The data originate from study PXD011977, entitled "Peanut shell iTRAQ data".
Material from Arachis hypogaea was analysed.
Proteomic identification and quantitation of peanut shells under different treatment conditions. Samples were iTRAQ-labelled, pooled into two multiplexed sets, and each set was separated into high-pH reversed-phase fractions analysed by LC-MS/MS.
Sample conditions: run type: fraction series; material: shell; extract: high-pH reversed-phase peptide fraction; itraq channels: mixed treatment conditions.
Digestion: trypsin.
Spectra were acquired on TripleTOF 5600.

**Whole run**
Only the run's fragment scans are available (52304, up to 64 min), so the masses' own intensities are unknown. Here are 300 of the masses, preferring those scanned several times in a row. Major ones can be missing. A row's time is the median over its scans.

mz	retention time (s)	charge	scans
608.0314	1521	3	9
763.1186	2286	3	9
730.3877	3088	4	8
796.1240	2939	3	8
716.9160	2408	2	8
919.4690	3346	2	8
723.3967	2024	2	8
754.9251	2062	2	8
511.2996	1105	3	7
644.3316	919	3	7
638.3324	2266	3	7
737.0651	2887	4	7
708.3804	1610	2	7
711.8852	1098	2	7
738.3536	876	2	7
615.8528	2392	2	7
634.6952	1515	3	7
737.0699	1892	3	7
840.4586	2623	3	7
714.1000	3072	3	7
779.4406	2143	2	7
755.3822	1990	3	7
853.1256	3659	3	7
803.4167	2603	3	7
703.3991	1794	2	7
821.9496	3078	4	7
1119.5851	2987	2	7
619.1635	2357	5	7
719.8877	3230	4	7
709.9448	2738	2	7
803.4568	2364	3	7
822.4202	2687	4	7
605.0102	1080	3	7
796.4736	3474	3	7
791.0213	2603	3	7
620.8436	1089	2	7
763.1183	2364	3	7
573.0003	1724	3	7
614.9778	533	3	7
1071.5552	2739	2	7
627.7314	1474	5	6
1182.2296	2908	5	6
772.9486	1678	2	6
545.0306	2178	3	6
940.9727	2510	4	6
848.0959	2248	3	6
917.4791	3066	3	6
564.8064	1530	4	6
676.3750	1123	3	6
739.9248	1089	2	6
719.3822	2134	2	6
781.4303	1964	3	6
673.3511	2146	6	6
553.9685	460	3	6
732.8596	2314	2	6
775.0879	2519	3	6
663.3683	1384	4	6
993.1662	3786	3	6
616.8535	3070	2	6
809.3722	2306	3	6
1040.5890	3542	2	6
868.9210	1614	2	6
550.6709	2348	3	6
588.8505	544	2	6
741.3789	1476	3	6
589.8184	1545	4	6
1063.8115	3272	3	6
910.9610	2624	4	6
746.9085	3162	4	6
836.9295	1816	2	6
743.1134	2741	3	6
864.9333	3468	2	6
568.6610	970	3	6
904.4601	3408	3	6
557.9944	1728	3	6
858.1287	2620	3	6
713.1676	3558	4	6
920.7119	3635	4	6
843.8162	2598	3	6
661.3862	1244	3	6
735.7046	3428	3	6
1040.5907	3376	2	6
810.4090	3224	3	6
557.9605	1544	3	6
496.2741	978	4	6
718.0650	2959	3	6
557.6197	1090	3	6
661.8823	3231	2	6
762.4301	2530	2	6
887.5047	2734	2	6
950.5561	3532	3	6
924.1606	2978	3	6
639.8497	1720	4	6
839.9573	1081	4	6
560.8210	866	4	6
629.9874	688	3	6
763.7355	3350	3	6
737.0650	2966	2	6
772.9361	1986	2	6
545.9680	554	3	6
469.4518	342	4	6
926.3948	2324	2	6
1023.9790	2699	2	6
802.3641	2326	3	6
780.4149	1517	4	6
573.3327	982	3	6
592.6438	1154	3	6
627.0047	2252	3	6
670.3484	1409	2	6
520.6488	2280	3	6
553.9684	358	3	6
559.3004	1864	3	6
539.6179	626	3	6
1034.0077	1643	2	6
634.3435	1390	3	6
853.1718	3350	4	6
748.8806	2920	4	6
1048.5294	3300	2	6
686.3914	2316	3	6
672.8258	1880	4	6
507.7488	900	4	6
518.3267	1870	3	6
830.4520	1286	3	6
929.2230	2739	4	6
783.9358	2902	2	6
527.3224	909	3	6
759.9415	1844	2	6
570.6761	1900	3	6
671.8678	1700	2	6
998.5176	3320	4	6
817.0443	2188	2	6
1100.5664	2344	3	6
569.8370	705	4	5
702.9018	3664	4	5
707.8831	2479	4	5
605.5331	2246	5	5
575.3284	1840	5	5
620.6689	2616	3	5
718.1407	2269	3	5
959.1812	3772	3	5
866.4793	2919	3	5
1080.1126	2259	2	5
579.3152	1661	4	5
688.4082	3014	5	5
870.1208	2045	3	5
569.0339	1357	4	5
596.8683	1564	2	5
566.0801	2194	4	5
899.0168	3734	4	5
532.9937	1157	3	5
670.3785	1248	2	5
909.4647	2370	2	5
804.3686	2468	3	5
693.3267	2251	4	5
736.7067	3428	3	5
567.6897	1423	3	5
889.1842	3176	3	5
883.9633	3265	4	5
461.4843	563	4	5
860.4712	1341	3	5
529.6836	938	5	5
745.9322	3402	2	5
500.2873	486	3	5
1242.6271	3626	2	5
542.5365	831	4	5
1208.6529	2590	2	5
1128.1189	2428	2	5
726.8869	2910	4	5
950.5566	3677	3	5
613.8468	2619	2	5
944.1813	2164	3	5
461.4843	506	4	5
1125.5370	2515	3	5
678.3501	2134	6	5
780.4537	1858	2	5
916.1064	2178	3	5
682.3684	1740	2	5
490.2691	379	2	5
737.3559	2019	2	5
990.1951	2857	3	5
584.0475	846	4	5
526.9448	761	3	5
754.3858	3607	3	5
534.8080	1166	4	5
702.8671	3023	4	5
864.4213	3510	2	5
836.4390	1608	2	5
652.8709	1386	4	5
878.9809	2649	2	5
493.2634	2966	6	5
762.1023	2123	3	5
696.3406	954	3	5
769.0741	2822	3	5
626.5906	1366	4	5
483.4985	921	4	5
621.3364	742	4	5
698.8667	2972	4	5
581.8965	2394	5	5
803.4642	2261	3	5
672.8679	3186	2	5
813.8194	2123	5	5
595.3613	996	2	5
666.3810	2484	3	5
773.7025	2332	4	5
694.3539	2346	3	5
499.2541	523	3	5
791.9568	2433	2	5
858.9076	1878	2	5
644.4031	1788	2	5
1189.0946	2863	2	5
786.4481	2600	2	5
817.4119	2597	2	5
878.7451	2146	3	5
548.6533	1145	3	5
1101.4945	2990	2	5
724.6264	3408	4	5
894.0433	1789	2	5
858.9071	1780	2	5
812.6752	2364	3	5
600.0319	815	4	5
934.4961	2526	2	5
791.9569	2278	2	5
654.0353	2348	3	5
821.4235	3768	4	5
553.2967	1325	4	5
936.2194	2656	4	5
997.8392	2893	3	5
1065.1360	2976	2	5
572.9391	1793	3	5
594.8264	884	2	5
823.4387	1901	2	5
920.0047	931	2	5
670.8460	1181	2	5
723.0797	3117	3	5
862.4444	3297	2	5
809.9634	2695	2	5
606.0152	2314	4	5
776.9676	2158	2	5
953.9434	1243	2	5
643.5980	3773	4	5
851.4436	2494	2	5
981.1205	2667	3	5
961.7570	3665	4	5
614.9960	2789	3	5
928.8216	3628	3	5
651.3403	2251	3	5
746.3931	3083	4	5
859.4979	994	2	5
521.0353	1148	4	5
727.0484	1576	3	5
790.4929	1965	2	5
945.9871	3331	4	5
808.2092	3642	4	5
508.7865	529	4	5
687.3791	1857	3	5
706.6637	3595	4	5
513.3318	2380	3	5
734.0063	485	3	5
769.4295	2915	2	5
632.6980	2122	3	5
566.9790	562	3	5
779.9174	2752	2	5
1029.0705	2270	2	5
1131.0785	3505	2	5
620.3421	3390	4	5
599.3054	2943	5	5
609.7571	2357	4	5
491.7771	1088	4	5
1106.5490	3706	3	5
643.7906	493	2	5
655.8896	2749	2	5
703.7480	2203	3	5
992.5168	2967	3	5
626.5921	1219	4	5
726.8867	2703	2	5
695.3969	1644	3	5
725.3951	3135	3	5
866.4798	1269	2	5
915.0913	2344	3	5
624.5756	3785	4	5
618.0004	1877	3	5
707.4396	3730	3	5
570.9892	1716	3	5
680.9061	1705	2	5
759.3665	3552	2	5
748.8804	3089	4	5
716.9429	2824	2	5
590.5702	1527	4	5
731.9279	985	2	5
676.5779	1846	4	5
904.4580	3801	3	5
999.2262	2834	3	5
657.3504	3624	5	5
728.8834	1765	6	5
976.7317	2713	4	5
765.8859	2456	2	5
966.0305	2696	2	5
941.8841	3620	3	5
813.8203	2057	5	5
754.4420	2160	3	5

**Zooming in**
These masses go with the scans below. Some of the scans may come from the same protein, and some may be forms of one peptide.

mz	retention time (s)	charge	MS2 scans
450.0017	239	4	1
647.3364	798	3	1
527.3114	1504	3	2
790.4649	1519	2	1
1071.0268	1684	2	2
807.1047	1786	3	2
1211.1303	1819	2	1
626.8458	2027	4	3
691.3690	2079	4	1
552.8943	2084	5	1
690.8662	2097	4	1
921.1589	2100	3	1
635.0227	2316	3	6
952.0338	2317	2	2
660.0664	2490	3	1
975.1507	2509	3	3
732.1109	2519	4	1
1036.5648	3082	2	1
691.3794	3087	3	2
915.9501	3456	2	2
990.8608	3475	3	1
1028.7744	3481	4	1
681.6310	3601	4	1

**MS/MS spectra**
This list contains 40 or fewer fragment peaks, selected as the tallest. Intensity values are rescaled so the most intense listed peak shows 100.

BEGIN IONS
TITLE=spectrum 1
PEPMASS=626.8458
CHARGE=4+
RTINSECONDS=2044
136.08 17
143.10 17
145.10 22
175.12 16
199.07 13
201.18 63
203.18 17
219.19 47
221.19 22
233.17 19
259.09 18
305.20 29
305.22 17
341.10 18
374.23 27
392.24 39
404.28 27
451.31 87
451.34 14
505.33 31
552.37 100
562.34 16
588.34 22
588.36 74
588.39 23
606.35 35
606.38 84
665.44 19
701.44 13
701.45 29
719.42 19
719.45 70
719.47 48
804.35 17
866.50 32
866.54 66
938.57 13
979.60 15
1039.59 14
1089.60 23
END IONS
Rank 1: [iTRAQ8plex]-SLTIFIEDNQTGSEITK[iTRAQ8plex] [99%]
Source protein: PITH domain-containing protein (Ahy_A09g044134, A0A445BJK4)
Assigned peaks:
y2 552.37
y1 451.31
b3 606.38
b3-H2O 588.36
b4 719.45
b5 866.54
b1 392.24
b2 505.33
b4-H2O 701.45
y3 665.44
b6 979.60
y7 1039.59

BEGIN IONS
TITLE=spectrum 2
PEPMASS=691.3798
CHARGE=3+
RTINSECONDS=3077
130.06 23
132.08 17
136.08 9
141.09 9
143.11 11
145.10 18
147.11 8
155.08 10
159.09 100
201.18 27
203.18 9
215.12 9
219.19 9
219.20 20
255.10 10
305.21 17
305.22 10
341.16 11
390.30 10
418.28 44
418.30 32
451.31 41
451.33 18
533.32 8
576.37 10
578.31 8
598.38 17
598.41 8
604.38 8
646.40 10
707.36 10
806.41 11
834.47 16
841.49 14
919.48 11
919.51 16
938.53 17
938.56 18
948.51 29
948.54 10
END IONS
Rank 1: [iTRAQ8plex]-IWTENWPGWFK[iTRAQ8plex] [99%]
Source protein: Beta-galactosidase (Ahy_B08g089198, A0A444XXM2)
Assigned peaks:
imm W 159.09
y1 451.31
b1 418.30
b5 948.51
y2 598.38
y5 938.53
b4 834.47
y4 841.49
WPG internal 341.16
a1 390.30
a2 576.37
b2 604.38

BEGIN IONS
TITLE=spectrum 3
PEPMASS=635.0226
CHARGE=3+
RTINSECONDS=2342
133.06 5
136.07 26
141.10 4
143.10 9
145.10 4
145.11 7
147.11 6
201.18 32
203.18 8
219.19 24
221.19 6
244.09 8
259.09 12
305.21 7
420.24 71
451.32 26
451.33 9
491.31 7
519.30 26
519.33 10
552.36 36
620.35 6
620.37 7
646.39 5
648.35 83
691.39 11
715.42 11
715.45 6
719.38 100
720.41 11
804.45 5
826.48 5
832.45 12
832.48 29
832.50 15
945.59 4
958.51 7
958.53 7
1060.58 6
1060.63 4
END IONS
Rank 1: [iTRAQ8plex]-DVEALIDQYTK[iTRAQ8plex] [99%]
Source protein: Signal peptidase complex subunit 2 (Ahy_B07g087867, A0A444YD49)
Assigned peaks:
b4 719.38
b3 648.35
b1 420.24
y2 552.36
b5 832.48
imm Y 136.07
y1 451.32
b2 519.30
y3 715.42
a4 691.39
DQ internal 244.09
y5 958.51
cleaved tag 305.21
a2 491.31
a3 620.35
b7 1060.58

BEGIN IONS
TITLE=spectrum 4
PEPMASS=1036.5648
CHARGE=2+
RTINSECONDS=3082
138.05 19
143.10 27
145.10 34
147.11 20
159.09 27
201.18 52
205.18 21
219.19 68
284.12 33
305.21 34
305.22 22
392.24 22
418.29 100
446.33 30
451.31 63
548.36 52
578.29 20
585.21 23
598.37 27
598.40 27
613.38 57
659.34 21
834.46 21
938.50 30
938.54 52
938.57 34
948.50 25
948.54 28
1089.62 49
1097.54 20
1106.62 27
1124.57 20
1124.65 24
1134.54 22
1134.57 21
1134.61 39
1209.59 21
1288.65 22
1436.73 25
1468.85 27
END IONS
Same neutral mass as scan 2, at another charge and at about the same time. Shared peaks include scan 2's b4, b5, y1, y2 and y5.
Rank 1: [iTRAQ8plex]-IWTENWPGWFK[iTRAQ8plex] [99%]
Source protein: Beta-galactosidase (Ahy_B08g089198, A0A444XXM2)
Assigned peaks:
b1 418.29
y1 451.31
y5 938.54
y2 598.37
imm W 159.09
b5 948.50
b8 1288.65
b6 1134.57
b4 834.46

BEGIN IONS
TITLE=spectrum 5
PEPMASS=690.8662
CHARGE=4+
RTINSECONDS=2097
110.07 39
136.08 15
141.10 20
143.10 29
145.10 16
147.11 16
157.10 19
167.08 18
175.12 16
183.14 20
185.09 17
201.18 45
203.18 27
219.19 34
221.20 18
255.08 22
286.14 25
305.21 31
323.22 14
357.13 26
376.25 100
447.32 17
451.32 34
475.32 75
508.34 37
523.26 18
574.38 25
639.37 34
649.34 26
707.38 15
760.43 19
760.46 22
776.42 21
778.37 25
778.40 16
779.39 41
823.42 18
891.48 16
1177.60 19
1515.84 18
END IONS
Rank 1: [iTRAQ8plex]-AVVDAPSGDEPIGLDMLHMGK[iTRAQ8plex] [90%]
Source protein: Beta-galactosidase (Ahy_B08g089198, A0A444XXM2)
Assigned peaks:
b1 376.25
b2 475.32
imm H 110.07
y2 508.34
y3 639.37
y1 451.32
VDA internal 286.14
b3 574.38
b5 760.46
y11 1515.84
a2 447.32

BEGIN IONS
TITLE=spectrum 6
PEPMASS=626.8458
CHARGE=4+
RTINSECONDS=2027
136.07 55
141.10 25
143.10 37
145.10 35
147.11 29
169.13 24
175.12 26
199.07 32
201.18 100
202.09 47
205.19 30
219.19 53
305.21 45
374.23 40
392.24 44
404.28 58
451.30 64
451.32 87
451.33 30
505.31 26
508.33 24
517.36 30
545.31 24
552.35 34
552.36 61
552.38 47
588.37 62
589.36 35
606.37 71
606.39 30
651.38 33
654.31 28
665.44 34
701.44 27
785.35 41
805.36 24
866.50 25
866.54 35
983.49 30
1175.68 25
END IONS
The same precursor as scan 1 and at about the same time. Recurring here: that scan's b1, b3, b5, y1, y2 and y3.
Rank 1: [iTRAQ8plex]-SLTIFIEDNQTGSEITK[iTRAQ8plex] [90%]
Source protein: PITH domain-containing protein (Ahy_A09g044134, A0A445BJK4)
Assigned peaks:
y1 451.32
b3 606.37
b3-H2O 588.37
y2 552.36
cleaved tag 305.21
b1 392.24
b5 866.54
y3 665.44
b4-H2O 701.44

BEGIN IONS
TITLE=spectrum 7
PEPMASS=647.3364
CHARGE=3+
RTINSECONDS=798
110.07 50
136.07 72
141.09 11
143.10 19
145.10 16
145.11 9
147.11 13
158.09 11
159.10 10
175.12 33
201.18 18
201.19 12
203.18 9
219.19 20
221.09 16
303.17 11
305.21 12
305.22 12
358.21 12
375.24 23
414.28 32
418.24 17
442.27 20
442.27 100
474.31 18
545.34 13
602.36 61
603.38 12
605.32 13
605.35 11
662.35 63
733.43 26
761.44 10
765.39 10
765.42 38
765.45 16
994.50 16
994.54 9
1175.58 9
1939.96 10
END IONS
Rank 1: [iTRAQ8plex]-HYGVGQNDYGAVSLR [99%]
Source protein: Sec16 Sec23-binding domain-containing protein (Ahy_A03g016018, A0A445E1Z9)
Assigned peaks:
b1 442.27
imm Y 136.07
b3 662.35
y6 602.36
imm H 110.07
y7 765.42
y1 175.12
a1 414.28
a4 733.43
y3 375.24
y4 474.31
y9 994.50
YG internal 221.09
b2 605.32
y5 545.34
y3-NH3 358.21
y1-NH3 158.09
b2^2+ 303.17
b4 761.44
b8 1175.58

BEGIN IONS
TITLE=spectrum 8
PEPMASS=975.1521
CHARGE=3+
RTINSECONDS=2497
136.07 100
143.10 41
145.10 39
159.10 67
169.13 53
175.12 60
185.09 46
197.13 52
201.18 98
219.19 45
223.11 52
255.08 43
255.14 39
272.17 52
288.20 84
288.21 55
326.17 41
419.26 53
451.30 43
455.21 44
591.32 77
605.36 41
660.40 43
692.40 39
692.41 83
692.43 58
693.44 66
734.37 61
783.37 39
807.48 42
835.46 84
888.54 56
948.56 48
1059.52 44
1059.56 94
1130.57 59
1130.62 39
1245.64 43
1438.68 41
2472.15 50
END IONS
Rank 1: [iTRAQ8plex]-TAGGPFITTSYDYDAPIDEYGLPR [90%]
Source protein: Beta-galactosidase (Ahy_B08g089198, A0A444XXM2)
Assigned peaks:
imm Y 136.07
y9 1059.56
b6 835.46
b4 591.32
y6 734.37
y1 175.12
y10 1130.57
y2 272.17
b7 948.56
PIDE internal 455.21
y11 1245.64
y2-NH3 255.14

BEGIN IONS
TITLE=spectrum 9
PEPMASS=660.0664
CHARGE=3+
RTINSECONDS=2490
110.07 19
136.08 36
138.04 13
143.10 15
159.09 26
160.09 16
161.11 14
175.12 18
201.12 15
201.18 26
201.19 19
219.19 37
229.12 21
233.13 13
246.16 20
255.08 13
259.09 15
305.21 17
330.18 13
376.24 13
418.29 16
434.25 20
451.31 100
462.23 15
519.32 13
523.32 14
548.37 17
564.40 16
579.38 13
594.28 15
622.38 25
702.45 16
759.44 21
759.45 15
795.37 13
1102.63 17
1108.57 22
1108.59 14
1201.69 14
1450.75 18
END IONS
Rank 1: [iTRAQ8plex]-ILLLDDDVVVQK[iTRAQ8plex] [90%]
Source protein: Hexosyltransferase (Ahy_A10g047338, A0A445B294)
Assigned peaks:
y1 451.31
cleaved tag 305.21
b7 1102.63
b1 418.29
b8 1201.69
y2 579.38

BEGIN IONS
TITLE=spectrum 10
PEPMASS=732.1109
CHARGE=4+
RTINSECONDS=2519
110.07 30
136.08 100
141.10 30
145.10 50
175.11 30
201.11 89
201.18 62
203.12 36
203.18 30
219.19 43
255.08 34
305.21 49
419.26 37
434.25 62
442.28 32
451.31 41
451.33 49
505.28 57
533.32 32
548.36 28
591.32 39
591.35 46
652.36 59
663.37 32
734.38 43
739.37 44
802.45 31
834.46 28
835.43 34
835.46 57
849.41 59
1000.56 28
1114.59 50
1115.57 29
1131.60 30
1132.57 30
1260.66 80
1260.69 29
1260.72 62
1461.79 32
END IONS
Rank 1: [iTRAQ8plex]-TAGGPFITTSYDYDAPIDEYGLPR selected as M+2 [60%] or other [40%]
Source protein: Beta-galactosidase (Ahy_B08g089198, A0A444XXM2), if the peptide is right
Assigned peaks:
imm Y 136.08
y7 849.41
b6 835.46
cleaved tag 305.21
b4 591.35
y6 734.38
y4 442.28

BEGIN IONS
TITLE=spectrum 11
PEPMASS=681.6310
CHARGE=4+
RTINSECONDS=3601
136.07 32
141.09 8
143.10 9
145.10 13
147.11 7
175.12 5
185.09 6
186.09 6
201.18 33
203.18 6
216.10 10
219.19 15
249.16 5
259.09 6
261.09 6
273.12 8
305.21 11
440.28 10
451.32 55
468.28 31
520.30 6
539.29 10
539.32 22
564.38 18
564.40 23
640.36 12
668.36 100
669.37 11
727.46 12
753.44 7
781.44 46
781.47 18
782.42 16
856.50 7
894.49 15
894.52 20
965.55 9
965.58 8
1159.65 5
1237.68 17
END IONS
Rank 1: [iTRAQ8plex]-YAEILASQGLLTTAMEYLK[iTRAQ8plex] [99%]
Source protein: Sec16 Sec23-binding domain-containing protein (Ahy_A03g016018, A0A445E1Z9)
Assigned peaks:
b3 668.36
y1 451.32
b4 781.44
imm Y 136.07
b1 468.28
y2 564.40
b2 539.32
b5 894.52
b9 1237.68
a3 640.36
y3 727.46
cleaved tag 305.21
SQ internal 216.10
a1 440.28
b6 965.55
SQG internal 273.12
a4 753.44
y4 856.50
QG internal 186.09
ME internal 261.09
y7 1159.65

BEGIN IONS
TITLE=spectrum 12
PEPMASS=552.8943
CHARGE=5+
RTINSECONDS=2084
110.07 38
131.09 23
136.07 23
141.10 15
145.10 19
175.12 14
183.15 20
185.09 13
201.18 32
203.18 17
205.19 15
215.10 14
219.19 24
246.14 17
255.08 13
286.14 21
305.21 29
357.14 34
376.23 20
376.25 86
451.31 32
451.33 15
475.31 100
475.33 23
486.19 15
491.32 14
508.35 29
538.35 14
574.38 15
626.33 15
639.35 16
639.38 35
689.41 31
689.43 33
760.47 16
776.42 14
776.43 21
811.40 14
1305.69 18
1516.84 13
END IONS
The same neutral mass as scan 5, at another charge and at about the same time. Recurring here: scan 5's b1, b2, b3, y1, y2 and y3.
Rank 1: [iTRAQ8plex]-AVVDAPSGDEPIGLDMLHMGK[iTRAQ8plex] [90%]
Source protein: Beta-galactosidase (Ahy_B08g089198, A0A444XXM2)
Assigned peaks:
b2 475.31
b1 376.25
imm H 110.07
y3 639.38
y1 451.31
b4 689.41
y2 508.35
cleaved tag 305.21
y4 776.43
y9 1305.69
b3 574.38
y2-NH3 491.32
VD internal 215.10
PS internal 185.09

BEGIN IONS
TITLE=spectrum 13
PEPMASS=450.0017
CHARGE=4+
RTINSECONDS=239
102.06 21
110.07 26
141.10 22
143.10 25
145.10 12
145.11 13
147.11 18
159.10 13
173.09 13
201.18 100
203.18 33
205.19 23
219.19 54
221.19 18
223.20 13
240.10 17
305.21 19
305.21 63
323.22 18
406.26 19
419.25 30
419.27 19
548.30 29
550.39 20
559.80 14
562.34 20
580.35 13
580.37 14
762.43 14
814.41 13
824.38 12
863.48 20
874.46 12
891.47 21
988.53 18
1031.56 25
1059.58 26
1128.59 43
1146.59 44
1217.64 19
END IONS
Rank 1: [iTRAQ8plex]-TAEREPASAEK[iTRAQ8plex] [99%]
Source protein: RanBD1 domain-containing protein (Ahy_A05g021797, A0A445CYJ3)
Assigned peaks:
b8 1146.59
b8-H2O 1128.59
b7 1059.58
b5 891.47
a5 863.48
y2-H2O 562.34
b9 1217.64
b1 406.26
b6 988.53
b4 762.43
y2 580.37
b5-NH3 874.46

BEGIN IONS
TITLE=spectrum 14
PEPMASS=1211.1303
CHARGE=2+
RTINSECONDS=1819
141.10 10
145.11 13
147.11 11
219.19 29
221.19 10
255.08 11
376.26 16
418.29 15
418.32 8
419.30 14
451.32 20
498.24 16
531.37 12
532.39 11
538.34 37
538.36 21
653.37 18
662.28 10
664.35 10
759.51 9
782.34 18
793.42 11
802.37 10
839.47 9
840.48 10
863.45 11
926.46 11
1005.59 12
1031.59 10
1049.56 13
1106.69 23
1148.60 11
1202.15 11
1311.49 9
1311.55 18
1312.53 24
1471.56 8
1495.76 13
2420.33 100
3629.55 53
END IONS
Rank 1: [iTRAQ8plex]-GSGSAAQGEVSFLSWN[Deamidated]SK[iTRAQ8plex] [85%] or other [15%]
Source protein: Sec16 Sec23-binding domain-containing protein (Ahy_A03g016018, A0A445E1Z9)
Assigned peaks:
y1 451.32
y3 653.37
b13 1495.76
b10 1148.60
precursor-H2O^2+ 1202.15
b7 863.45
b5 664.35
y4 839.47

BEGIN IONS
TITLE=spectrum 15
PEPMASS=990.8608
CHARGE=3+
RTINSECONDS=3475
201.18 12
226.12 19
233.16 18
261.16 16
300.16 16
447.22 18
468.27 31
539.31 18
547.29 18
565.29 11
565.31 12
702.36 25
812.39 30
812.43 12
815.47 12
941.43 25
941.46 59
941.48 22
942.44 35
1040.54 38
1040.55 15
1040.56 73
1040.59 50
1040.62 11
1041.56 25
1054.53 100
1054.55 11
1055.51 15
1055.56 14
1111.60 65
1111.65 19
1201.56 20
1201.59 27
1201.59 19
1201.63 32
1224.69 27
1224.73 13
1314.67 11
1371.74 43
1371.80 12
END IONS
Rank 1: [iTRAQ8plex]-YATGDEIFLADVFLAPQLHAAFTR [99%]
Source protein: Glutathione S-transferase 2 (B4UW81)
Assigned peaks:
b7 1054.53
y9 1040.56
y10 1111.60
b6 941.46
y12 1371.74
b1 468.27
b5 812.39
y11 1224.69
y6 702.36
b8 1201.59
PQ internal 226.12
b2 539.31
IF-CO internal 233.16
FLAD internal 447.22
y5-H2O 547.29
IF internal 261.16
LAD internal 300.16
y5 565.31
b9 1314.67

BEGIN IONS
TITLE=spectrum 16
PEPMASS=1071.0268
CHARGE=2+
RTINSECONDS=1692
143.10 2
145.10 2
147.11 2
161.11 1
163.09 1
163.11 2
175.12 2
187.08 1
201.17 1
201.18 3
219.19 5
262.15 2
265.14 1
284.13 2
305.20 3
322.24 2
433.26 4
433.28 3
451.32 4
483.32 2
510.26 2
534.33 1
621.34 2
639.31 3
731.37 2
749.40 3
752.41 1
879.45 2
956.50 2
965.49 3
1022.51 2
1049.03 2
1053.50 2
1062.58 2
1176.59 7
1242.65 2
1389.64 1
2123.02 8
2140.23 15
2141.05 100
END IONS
Rank 1: [iTRAQ8plex]-QTSQSEGYGFIEFTSR [99%]
Source protein: RRM domain-containing protein (Ahy_A01g000809, A0A445ELG4)
Assigned peaks:
precursor 2141.05
y10 1176.59
b6 965.49
y5 639.31
b4 749.40
y8 956.50
y4 510.26
b3 621.34
b7 1022.51
y2 262.15
y1 175.12
b2 534.33
y6 752.41
b10 1389.64

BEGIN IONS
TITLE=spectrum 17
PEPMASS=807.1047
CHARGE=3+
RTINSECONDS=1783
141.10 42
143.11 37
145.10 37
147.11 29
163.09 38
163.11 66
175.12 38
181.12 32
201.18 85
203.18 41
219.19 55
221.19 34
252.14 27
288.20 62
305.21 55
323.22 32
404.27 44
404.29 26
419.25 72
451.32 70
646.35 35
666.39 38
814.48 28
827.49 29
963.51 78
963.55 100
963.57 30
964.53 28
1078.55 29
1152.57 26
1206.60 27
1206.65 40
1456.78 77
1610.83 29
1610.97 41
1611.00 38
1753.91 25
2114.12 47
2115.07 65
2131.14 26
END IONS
Rank 1: [iTRAQ8plex]-VFDK[iTRAQ8plex]DQN[Deamidated]GFISAAELR [99%]
Source protein: Calmodulin (CAM, U5Y4L6)
Assigned peaks:
y9 963.51
b7 1456.78
b14-NH3 2115.07
y2 288.20
b14-H2O 2114.12
y1 175.12
b3 666.39
y6 646.35
y10 1078.55
y11 1206.60
b1 404.29
y13 1753.91

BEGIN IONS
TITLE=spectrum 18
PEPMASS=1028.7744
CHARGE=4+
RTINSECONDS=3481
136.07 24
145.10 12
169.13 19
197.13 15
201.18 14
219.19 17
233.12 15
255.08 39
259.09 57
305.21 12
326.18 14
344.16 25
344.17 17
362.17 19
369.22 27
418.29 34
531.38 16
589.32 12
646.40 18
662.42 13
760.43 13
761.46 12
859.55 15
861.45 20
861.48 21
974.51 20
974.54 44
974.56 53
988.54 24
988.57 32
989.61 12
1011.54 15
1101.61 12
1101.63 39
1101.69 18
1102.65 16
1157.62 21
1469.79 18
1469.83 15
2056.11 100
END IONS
Rank 1: none found

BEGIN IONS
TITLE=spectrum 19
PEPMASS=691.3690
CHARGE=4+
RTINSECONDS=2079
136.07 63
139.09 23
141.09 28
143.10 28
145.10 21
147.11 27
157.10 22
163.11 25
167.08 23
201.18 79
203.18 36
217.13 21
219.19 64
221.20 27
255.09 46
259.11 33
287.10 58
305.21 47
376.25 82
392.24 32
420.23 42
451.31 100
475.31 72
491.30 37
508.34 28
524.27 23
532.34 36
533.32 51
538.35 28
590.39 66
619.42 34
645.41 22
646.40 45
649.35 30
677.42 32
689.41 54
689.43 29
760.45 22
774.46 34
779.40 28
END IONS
Rank 1: [iTRAQ8plex]-AVVDAPSGDEPIGLDMLHMGK[iTRAQ8plex] selected as M+2 [85%] or other [15%]
Source protein: Beta-galactosidase (Ahy_B08g089198, A0A444XXM2)
Assigned peaks:
y1 451.31
b1 376.25
b2 475.31
b4 689.41
cleaved tag 305.21
y2-NH3 491.30
y2 508.34
b5 760.45

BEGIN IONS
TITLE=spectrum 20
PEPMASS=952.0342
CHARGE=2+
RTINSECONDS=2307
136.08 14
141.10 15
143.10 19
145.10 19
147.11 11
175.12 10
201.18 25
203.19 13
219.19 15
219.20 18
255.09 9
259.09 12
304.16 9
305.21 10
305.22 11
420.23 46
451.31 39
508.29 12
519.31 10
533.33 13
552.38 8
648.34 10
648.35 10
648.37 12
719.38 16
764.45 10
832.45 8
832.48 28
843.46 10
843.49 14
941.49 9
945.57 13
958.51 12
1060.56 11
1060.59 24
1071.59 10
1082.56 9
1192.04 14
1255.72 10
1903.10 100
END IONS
Same neutral mass as scan 3, at another charge. The peaks in common include that scan's b1, b2, b3, b4, b5, b7, y1 and y5.
Rank 1: [iTRAQ8plex]-DVEALIDQYTK[iTRAQ8plex] [99%]
Source protein: Signal peptidase complex subunit 2 (Ahy_B07g087867, A0A444YD49)
Assigned peaks:
b1 420.23
y1 451.31
b5 832.48
b7 1060.59
b4 719.38
y4 843.49
imm Y 136.08
b6 945.57
y5 958.51
b2 519.31
b3 648.35
y6 1071.59
y8 1255.72
y5-NH3 941.49

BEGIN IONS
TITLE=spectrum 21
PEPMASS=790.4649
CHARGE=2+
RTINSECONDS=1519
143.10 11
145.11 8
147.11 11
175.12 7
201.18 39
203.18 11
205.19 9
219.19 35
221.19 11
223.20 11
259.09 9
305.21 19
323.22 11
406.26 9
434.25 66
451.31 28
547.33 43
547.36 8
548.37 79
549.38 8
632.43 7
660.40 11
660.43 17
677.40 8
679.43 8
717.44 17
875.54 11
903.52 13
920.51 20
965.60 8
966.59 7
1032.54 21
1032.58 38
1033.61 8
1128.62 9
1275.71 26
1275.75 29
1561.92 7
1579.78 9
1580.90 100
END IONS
Rank 1: [iTRAQ8plex]-ELLGWEPK[iTRAQ8plex] [99%]
Source protein: UDP-glucuronate decarboxylase (Ahy_B03g068404, A0A445A9Z7)
Assigned peaks:
y2 548.37
b1 434.25
b2 547.33
b6 1032.58
y1 451.31
y5 920.51
cleaved tag 305.21
b3 660.43
b4 717.44
b5 903.52
y3-NH3 660.40
a1 406.26
y6 1033.61
a3 632.43

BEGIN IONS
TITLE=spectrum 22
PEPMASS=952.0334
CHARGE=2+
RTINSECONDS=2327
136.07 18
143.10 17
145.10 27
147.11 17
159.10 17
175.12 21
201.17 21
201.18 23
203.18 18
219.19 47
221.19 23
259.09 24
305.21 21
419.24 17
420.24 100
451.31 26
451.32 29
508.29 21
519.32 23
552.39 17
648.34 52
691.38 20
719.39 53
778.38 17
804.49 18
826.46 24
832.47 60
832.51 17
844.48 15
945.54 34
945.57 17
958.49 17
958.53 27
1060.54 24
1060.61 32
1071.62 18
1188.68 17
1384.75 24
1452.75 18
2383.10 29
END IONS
Same precursor as scan 20 and at about the same time. The peaks in common include scan 20's b1, b2, b3, b4, b5, y1, y5 and y6.
Rank 1: [iTRAQ8plex]-DVEALIDQYTK[iTRAQ8plex] [99%]
Source protein: Signal peptidase complex subunit 2 (Ahy_B07g087867, A0A444YD49)
Assigned peaks:
b1 420.24
b5 832.47
b4 719.39
b3 648.34
b6 945.54
y1 451.32
y5 958.53
y4-NH3 826.46
y9 1384.75
b2 519.32
imm Y 136.07
y6 1071.62
b10 1452.75

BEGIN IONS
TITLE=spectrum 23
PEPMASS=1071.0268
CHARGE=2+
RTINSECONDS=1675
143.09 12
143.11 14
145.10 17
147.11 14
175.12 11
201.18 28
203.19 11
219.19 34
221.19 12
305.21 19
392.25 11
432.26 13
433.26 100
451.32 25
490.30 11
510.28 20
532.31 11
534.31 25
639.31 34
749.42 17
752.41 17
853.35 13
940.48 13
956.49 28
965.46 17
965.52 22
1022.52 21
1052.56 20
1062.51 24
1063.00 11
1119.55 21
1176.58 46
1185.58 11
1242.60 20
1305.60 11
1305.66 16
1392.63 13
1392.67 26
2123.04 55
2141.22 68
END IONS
Same precursor as scan 16 and at about the same time. Shared peaks include scan 16's b7, y1, y5, y6, y8 and y10.
Rank 1: [iTRAQ8plex]-QTSQSEGYGFIEFTSR [99%]
Source protein: RRM domain-containing protein (Ahy_A01g000809, A0A445ELG4)
Assigned peaks:
b1 433.26
y10 1176.58
y5 639.31
y8 956.49
b2 534.31
precursor-NH3^2+ 1062.51
b7 1022.52
y9 1119.55
y4 510.28
b9 1242.60
cleaved tag 305.21
y6 752.41
b4 749.42
y12 1392.63
y11 1305.60
y1 175.12
b8 1185.58

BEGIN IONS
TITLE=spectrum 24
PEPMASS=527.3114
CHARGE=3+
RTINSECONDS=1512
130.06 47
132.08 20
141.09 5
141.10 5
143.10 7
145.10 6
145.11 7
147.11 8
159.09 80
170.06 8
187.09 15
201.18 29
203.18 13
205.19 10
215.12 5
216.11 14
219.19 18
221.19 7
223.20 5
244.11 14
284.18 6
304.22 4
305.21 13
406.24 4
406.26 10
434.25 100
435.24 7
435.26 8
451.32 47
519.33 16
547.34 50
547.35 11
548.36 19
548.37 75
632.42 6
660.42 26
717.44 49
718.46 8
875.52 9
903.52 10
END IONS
Same neutral mass as scan 21, in a different charge state and at about the same time. Shared peaks include scan 21's b1, b2, b3, b4, b5, y1 and y2.
Rank 1: [iTRAQ8plex]-ELLGWEPK[iTRAQ8plex] [99%]
Source protein: UDP-glucuronate decarboxylase (Ahy_B03g068404, A0A445A9Z7)
Assigned peaks:
b1 434.25
imm W 159.09
y2 548.37
b2 547.34
b4 717.44
y1 451.32
b3 660.42
GW-CO internal 216.11
GW internal 244.11
cleaved tag 305.21
a1 406.26
b5 903.52
a5 875.52
a3 632.42

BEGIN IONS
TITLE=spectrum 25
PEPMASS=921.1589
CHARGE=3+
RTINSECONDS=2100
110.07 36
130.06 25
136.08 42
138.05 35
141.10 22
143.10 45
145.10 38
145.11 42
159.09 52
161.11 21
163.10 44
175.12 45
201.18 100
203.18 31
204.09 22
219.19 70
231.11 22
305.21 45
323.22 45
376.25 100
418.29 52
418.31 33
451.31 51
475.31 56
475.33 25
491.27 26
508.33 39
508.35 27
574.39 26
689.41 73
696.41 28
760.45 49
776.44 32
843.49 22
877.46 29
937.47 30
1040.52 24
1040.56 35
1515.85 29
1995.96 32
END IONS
Rank 1: [iTRAQ8plex]-AVVDAPSGDEPIGLDMLHMGK[iTRAQ8plex] selected as M+1 [90%]
Source protein: Beta-galactosidase (Ahy_B08g089198, A0A444XXM2)
Assigned peaks:
b1 376.25
b4 689.41
b2 475.31
b5 760.45
imm H 110.07
y4 776.44
y11 1515.85
y2 508.35
b3 574.39

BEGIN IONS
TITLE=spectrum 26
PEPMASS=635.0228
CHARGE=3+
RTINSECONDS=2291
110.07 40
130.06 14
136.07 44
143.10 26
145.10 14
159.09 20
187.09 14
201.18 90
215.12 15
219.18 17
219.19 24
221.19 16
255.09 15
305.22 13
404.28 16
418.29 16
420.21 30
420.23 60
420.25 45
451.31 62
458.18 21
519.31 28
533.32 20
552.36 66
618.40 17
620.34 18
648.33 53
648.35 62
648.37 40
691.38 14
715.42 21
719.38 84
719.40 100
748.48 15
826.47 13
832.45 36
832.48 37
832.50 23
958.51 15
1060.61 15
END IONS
Same precursor as scan 3. The peaks in common include scan 3's b2, b3, b4, b5, y1, y2, y3 and y5.
Rank 1: [iTRAQ8plex]-DVEALIDQYTK[iTRAQ8plex] [99%]
Source protein: Signal peptidase complex subunit 2 (Ahy_B07g087867, A0A444YD49)
Assigned peaks:
b4 719.40
y2 552.36
y1 451.31
b3 648.35
b1 420.23
imm Y 136.07
b5 832.48
b2 519.31
y3 715.42
y5 958.51
y4-NH3 826.47

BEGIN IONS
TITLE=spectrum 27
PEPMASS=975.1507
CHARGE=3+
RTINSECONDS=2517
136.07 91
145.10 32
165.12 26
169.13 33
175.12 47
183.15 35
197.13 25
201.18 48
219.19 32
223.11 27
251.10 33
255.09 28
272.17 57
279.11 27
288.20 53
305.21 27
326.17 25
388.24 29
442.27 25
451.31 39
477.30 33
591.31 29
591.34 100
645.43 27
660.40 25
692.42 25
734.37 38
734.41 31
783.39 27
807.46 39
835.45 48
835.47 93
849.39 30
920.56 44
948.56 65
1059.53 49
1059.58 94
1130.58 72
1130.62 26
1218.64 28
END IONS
The same precursor as scan 8 and at about the same time. Shared peaks include scan 8's b6, b7, y1, y2, y6 and y10.
Rank 1: [iTRAQ8plex]-TAGGPFITTSYDYDAPIDEYGLPR [90%]
Source protein: Beta-galactosidase (Ahy_B08g089198, A0A444XXM2)
Assigned peaks:
b4 591.34
b6 835.47
imm Y 136.07
y10 1130.58
b7 948.56
y2 272.17
y9 1059.53
y1 175.12
y6 734.37
b2 477.30
SY internal 251.10
y7 849.39
SY-CO internal 223.11
cleaved tag 305.21
y4 442.27

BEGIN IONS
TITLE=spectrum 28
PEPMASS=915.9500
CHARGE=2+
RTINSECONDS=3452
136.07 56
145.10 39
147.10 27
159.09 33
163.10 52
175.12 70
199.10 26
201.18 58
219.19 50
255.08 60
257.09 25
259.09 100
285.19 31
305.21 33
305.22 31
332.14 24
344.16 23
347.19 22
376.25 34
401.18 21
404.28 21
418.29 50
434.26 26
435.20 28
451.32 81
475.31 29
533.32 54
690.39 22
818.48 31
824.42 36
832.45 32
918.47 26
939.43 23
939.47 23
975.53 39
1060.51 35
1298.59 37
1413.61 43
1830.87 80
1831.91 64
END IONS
Rank 1: [iTRAQ8plex]-LDLMDDFLEMER [45%] or [iTRAQ8plex]-IDLMDDFLEMER [45%]
These differ only by I and L, which have the same mass.
Source protein: Filament-like plant protein (Ahy_A07g036313, A0A445CFV1)
Assigned peaks for the leading candidate:
y1 175.12
b2 533.32
y11 1413.61
y10 1298.59
y6 824.42
cleaved tag 305.22
y3 435.20
y7 939.43

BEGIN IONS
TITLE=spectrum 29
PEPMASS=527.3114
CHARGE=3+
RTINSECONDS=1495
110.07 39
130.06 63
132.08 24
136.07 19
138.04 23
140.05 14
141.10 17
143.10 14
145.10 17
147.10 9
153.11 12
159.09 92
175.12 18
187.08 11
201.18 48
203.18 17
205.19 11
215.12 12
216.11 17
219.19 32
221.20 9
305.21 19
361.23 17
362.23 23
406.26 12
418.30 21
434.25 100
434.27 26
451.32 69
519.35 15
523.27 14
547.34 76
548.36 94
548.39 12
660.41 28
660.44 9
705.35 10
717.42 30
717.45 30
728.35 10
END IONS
Same precursor as scan 24 and at about the same time. Recurring here: that scan's b1, b2, b3, b4, y1 and y2.
Rank 1: [iTRAQ8plex]-ELLGWEPK[iTRAQ8plex] [98%]
Source protein: UDP-glucuronate decarboxylase (Ahy_B03g068404, A0A445A9Z7)
Assigned peaks:
b1 434.25
y2 548.36
imm W 159.09
b2 547.34
y1 451.32
b4 717.45
b3 660.41
cleaved tag 305.21
a2 519.35
a1 406.26

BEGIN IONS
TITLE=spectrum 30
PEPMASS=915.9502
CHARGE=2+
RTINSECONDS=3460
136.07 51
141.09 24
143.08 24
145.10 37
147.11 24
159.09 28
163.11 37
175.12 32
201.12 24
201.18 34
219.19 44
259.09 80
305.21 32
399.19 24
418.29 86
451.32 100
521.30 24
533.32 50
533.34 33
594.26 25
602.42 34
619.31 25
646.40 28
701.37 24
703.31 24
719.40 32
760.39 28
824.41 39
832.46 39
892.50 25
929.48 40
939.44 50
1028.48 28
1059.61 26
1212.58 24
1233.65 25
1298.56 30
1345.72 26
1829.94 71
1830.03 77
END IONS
Rank 1: [iTRAQ8plex]-LDLMDDFLEMER [45%] or [iTRAQ8plex]-IDLMDDFLEMER [45%]
These differ only by I and L, which have the same mass.
Source protein: Filament-like plant protein (Ahy_A07g036313, A0A445CFV1)
Assigned peaks for the leading candidate:
b1 418.29
y7 939.44
b2 533.32
y6 824.41
y1 175.12
y10 1298.56
b3 646.40

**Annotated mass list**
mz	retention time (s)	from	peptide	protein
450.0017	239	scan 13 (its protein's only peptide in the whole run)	[iTRAQ8plex]-TAEREPASAEK[iTRAQ8plex]	RanBD1 domain-containing protein (A0A445CYJ3) (rests on one peptide)
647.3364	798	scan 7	[iTRAQ8plex]-HYGVGQNDYGAVSLR	Sec16 Sec23-binding domain-containing protein (A0A445E1Z9)
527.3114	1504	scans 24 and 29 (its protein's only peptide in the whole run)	[iTRAQ8plex]-ELLGWEPK[iTRAQ8plex]	UDP-glucuronate decarboxylase (A0A445A9Z7) (rests on one peptide)
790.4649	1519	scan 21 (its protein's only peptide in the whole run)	[iTRAQ8plex]-ELLGWEPK[iTRAQ8plex]	UDP-glucuronate decarboxylase (A0A445A9Z7) (rests on one peptide)
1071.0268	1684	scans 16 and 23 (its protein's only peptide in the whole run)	[iTRAQ8plex]-QTSQSEGYGFIEFTSR	RRM domain-containing protein (A0A445ELG4) (rests on one peptide)
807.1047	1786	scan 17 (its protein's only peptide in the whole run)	[iTRAQ8plex]-VFDK[iTRAQ8plex]DQN[Deamidated]GFISAAELR	CAM (rests on one peptide)
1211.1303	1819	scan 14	[iTRAQ8plex]-GSGSAAQGEVSFLSWN[Deamidated]SK[iTRAQ8plex]	Sec16 Sec23-binding domain-containing protein (A0A445E1Z9)
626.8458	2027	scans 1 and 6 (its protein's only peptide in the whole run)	[iTRAQ8plex]-SLTIFIEDNQTGSEITK[iTRAQ8plex]	PITH domain-containing protein (A0A445BJK4) (rests on one peptide)
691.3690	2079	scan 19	[iTRAQ8plex]-AVVDAPSGDEPIGLDMLHMGK[iTRAQ8plex] selected as M+2	Beta-galactosidase (A0A444XXM2)
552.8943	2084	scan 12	[iTRAQ8plex]-AVVDAPSGDEPIGLDMLHMGK[iTRAQ8plex]	Beta-galactosidase (A0A444XXM2)
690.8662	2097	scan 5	[iTRAQ8plex]-AVVDAPSGDEPIGLDMLHMGK[iTRAQ8plex]	Beta-galactosidase (A0A444XXM2)
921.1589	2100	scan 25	[iTRAQ8plex]-AVVDAPSGDEPIGLDMLHMGK[iTRAQ8plex] selected as M+1	Beta-galactosidase (A0A444XXM2)
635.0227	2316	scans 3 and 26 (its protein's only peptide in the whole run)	[iTRAQ8plex]-DVEALIDQYTK[iTRAQ8plex]	Signal peptidase complex subunit 2 (A0A444YD49) (rests on one peptide)
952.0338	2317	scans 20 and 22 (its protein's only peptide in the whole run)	[iTRAQ8plex]-DVEALIDQYTK[iTRAQ8plex]	Signal peptidase complex subunit 2 (A0A444YD49) (rests on one peptide)
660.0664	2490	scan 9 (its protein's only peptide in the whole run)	[iTRAQ8plex]-ILLLDDDVVVQK[iTRAQ8plex]	Hexosyltransferase (A0A445B294) (rests on one peptide)
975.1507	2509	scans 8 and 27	[iTRAQ8plex]-TAGGPFITTSYDYDAPIDEYGLPR	Beta-galactosidase (A0A444XXM2)
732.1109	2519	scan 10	[iTRAQ8plex]-TAGGPFITTSYDYDAPIDEYGLPR selected as M+2 (uncertain)	Beta-galactosidase (A0A444XXM2), if the peptide is right
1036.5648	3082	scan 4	[iTRAQ8plex]-IWTENWPGWFK[iTRAQ8plex]	Beta-galactosidase (A0A444XXM2)
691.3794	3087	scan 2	[iTRAQ8plex]-IWTENWPGWFK[iTRAQ8plex]	Beta-galactosidase (A0A444XXM2)
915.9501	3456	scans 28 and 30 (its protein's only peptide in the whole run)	[iTRAQ8plex]-LDLMDDFLEMER (I or L uncertain)	Filament-like plant protein (A0A445CFV1) (rests on one peptide)
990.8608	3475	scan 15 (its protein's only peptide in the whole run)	[iTRAQ8plex]-YATGDEIFLADVFLAPQLHAAFTR	Glutathione S-transferase 2 (B4UW81) (rests on one peptide)
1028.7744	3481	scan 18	unassigned	-
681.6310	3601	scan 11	[iTRAQ8plex]-YAEILASQGLLTTAMEYLK[iTRAQ8plex]	Sec16 Sec23-binding domain-containing protein (A0A445E1Z9)

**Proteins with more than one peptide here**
- Scans 2, 4, 5, 8, 12, 19, 25 and 27: 3 peptides of Beta-galactosidase (Ahy_B08g089198, A0A444XXM2). These scans cover residues 244-254, 297-320 and 624-644 of its 841 residues. Scan 10 may belong here too.
- Scans 7, 11 and 14: 3 peptides of Sec16 Sec23-binding domain-containing protein (Ahy_A03g016018, A0A445E1Z9). These scans cover residues 166-183, 341-355 and 742-760 of its 1117 residues.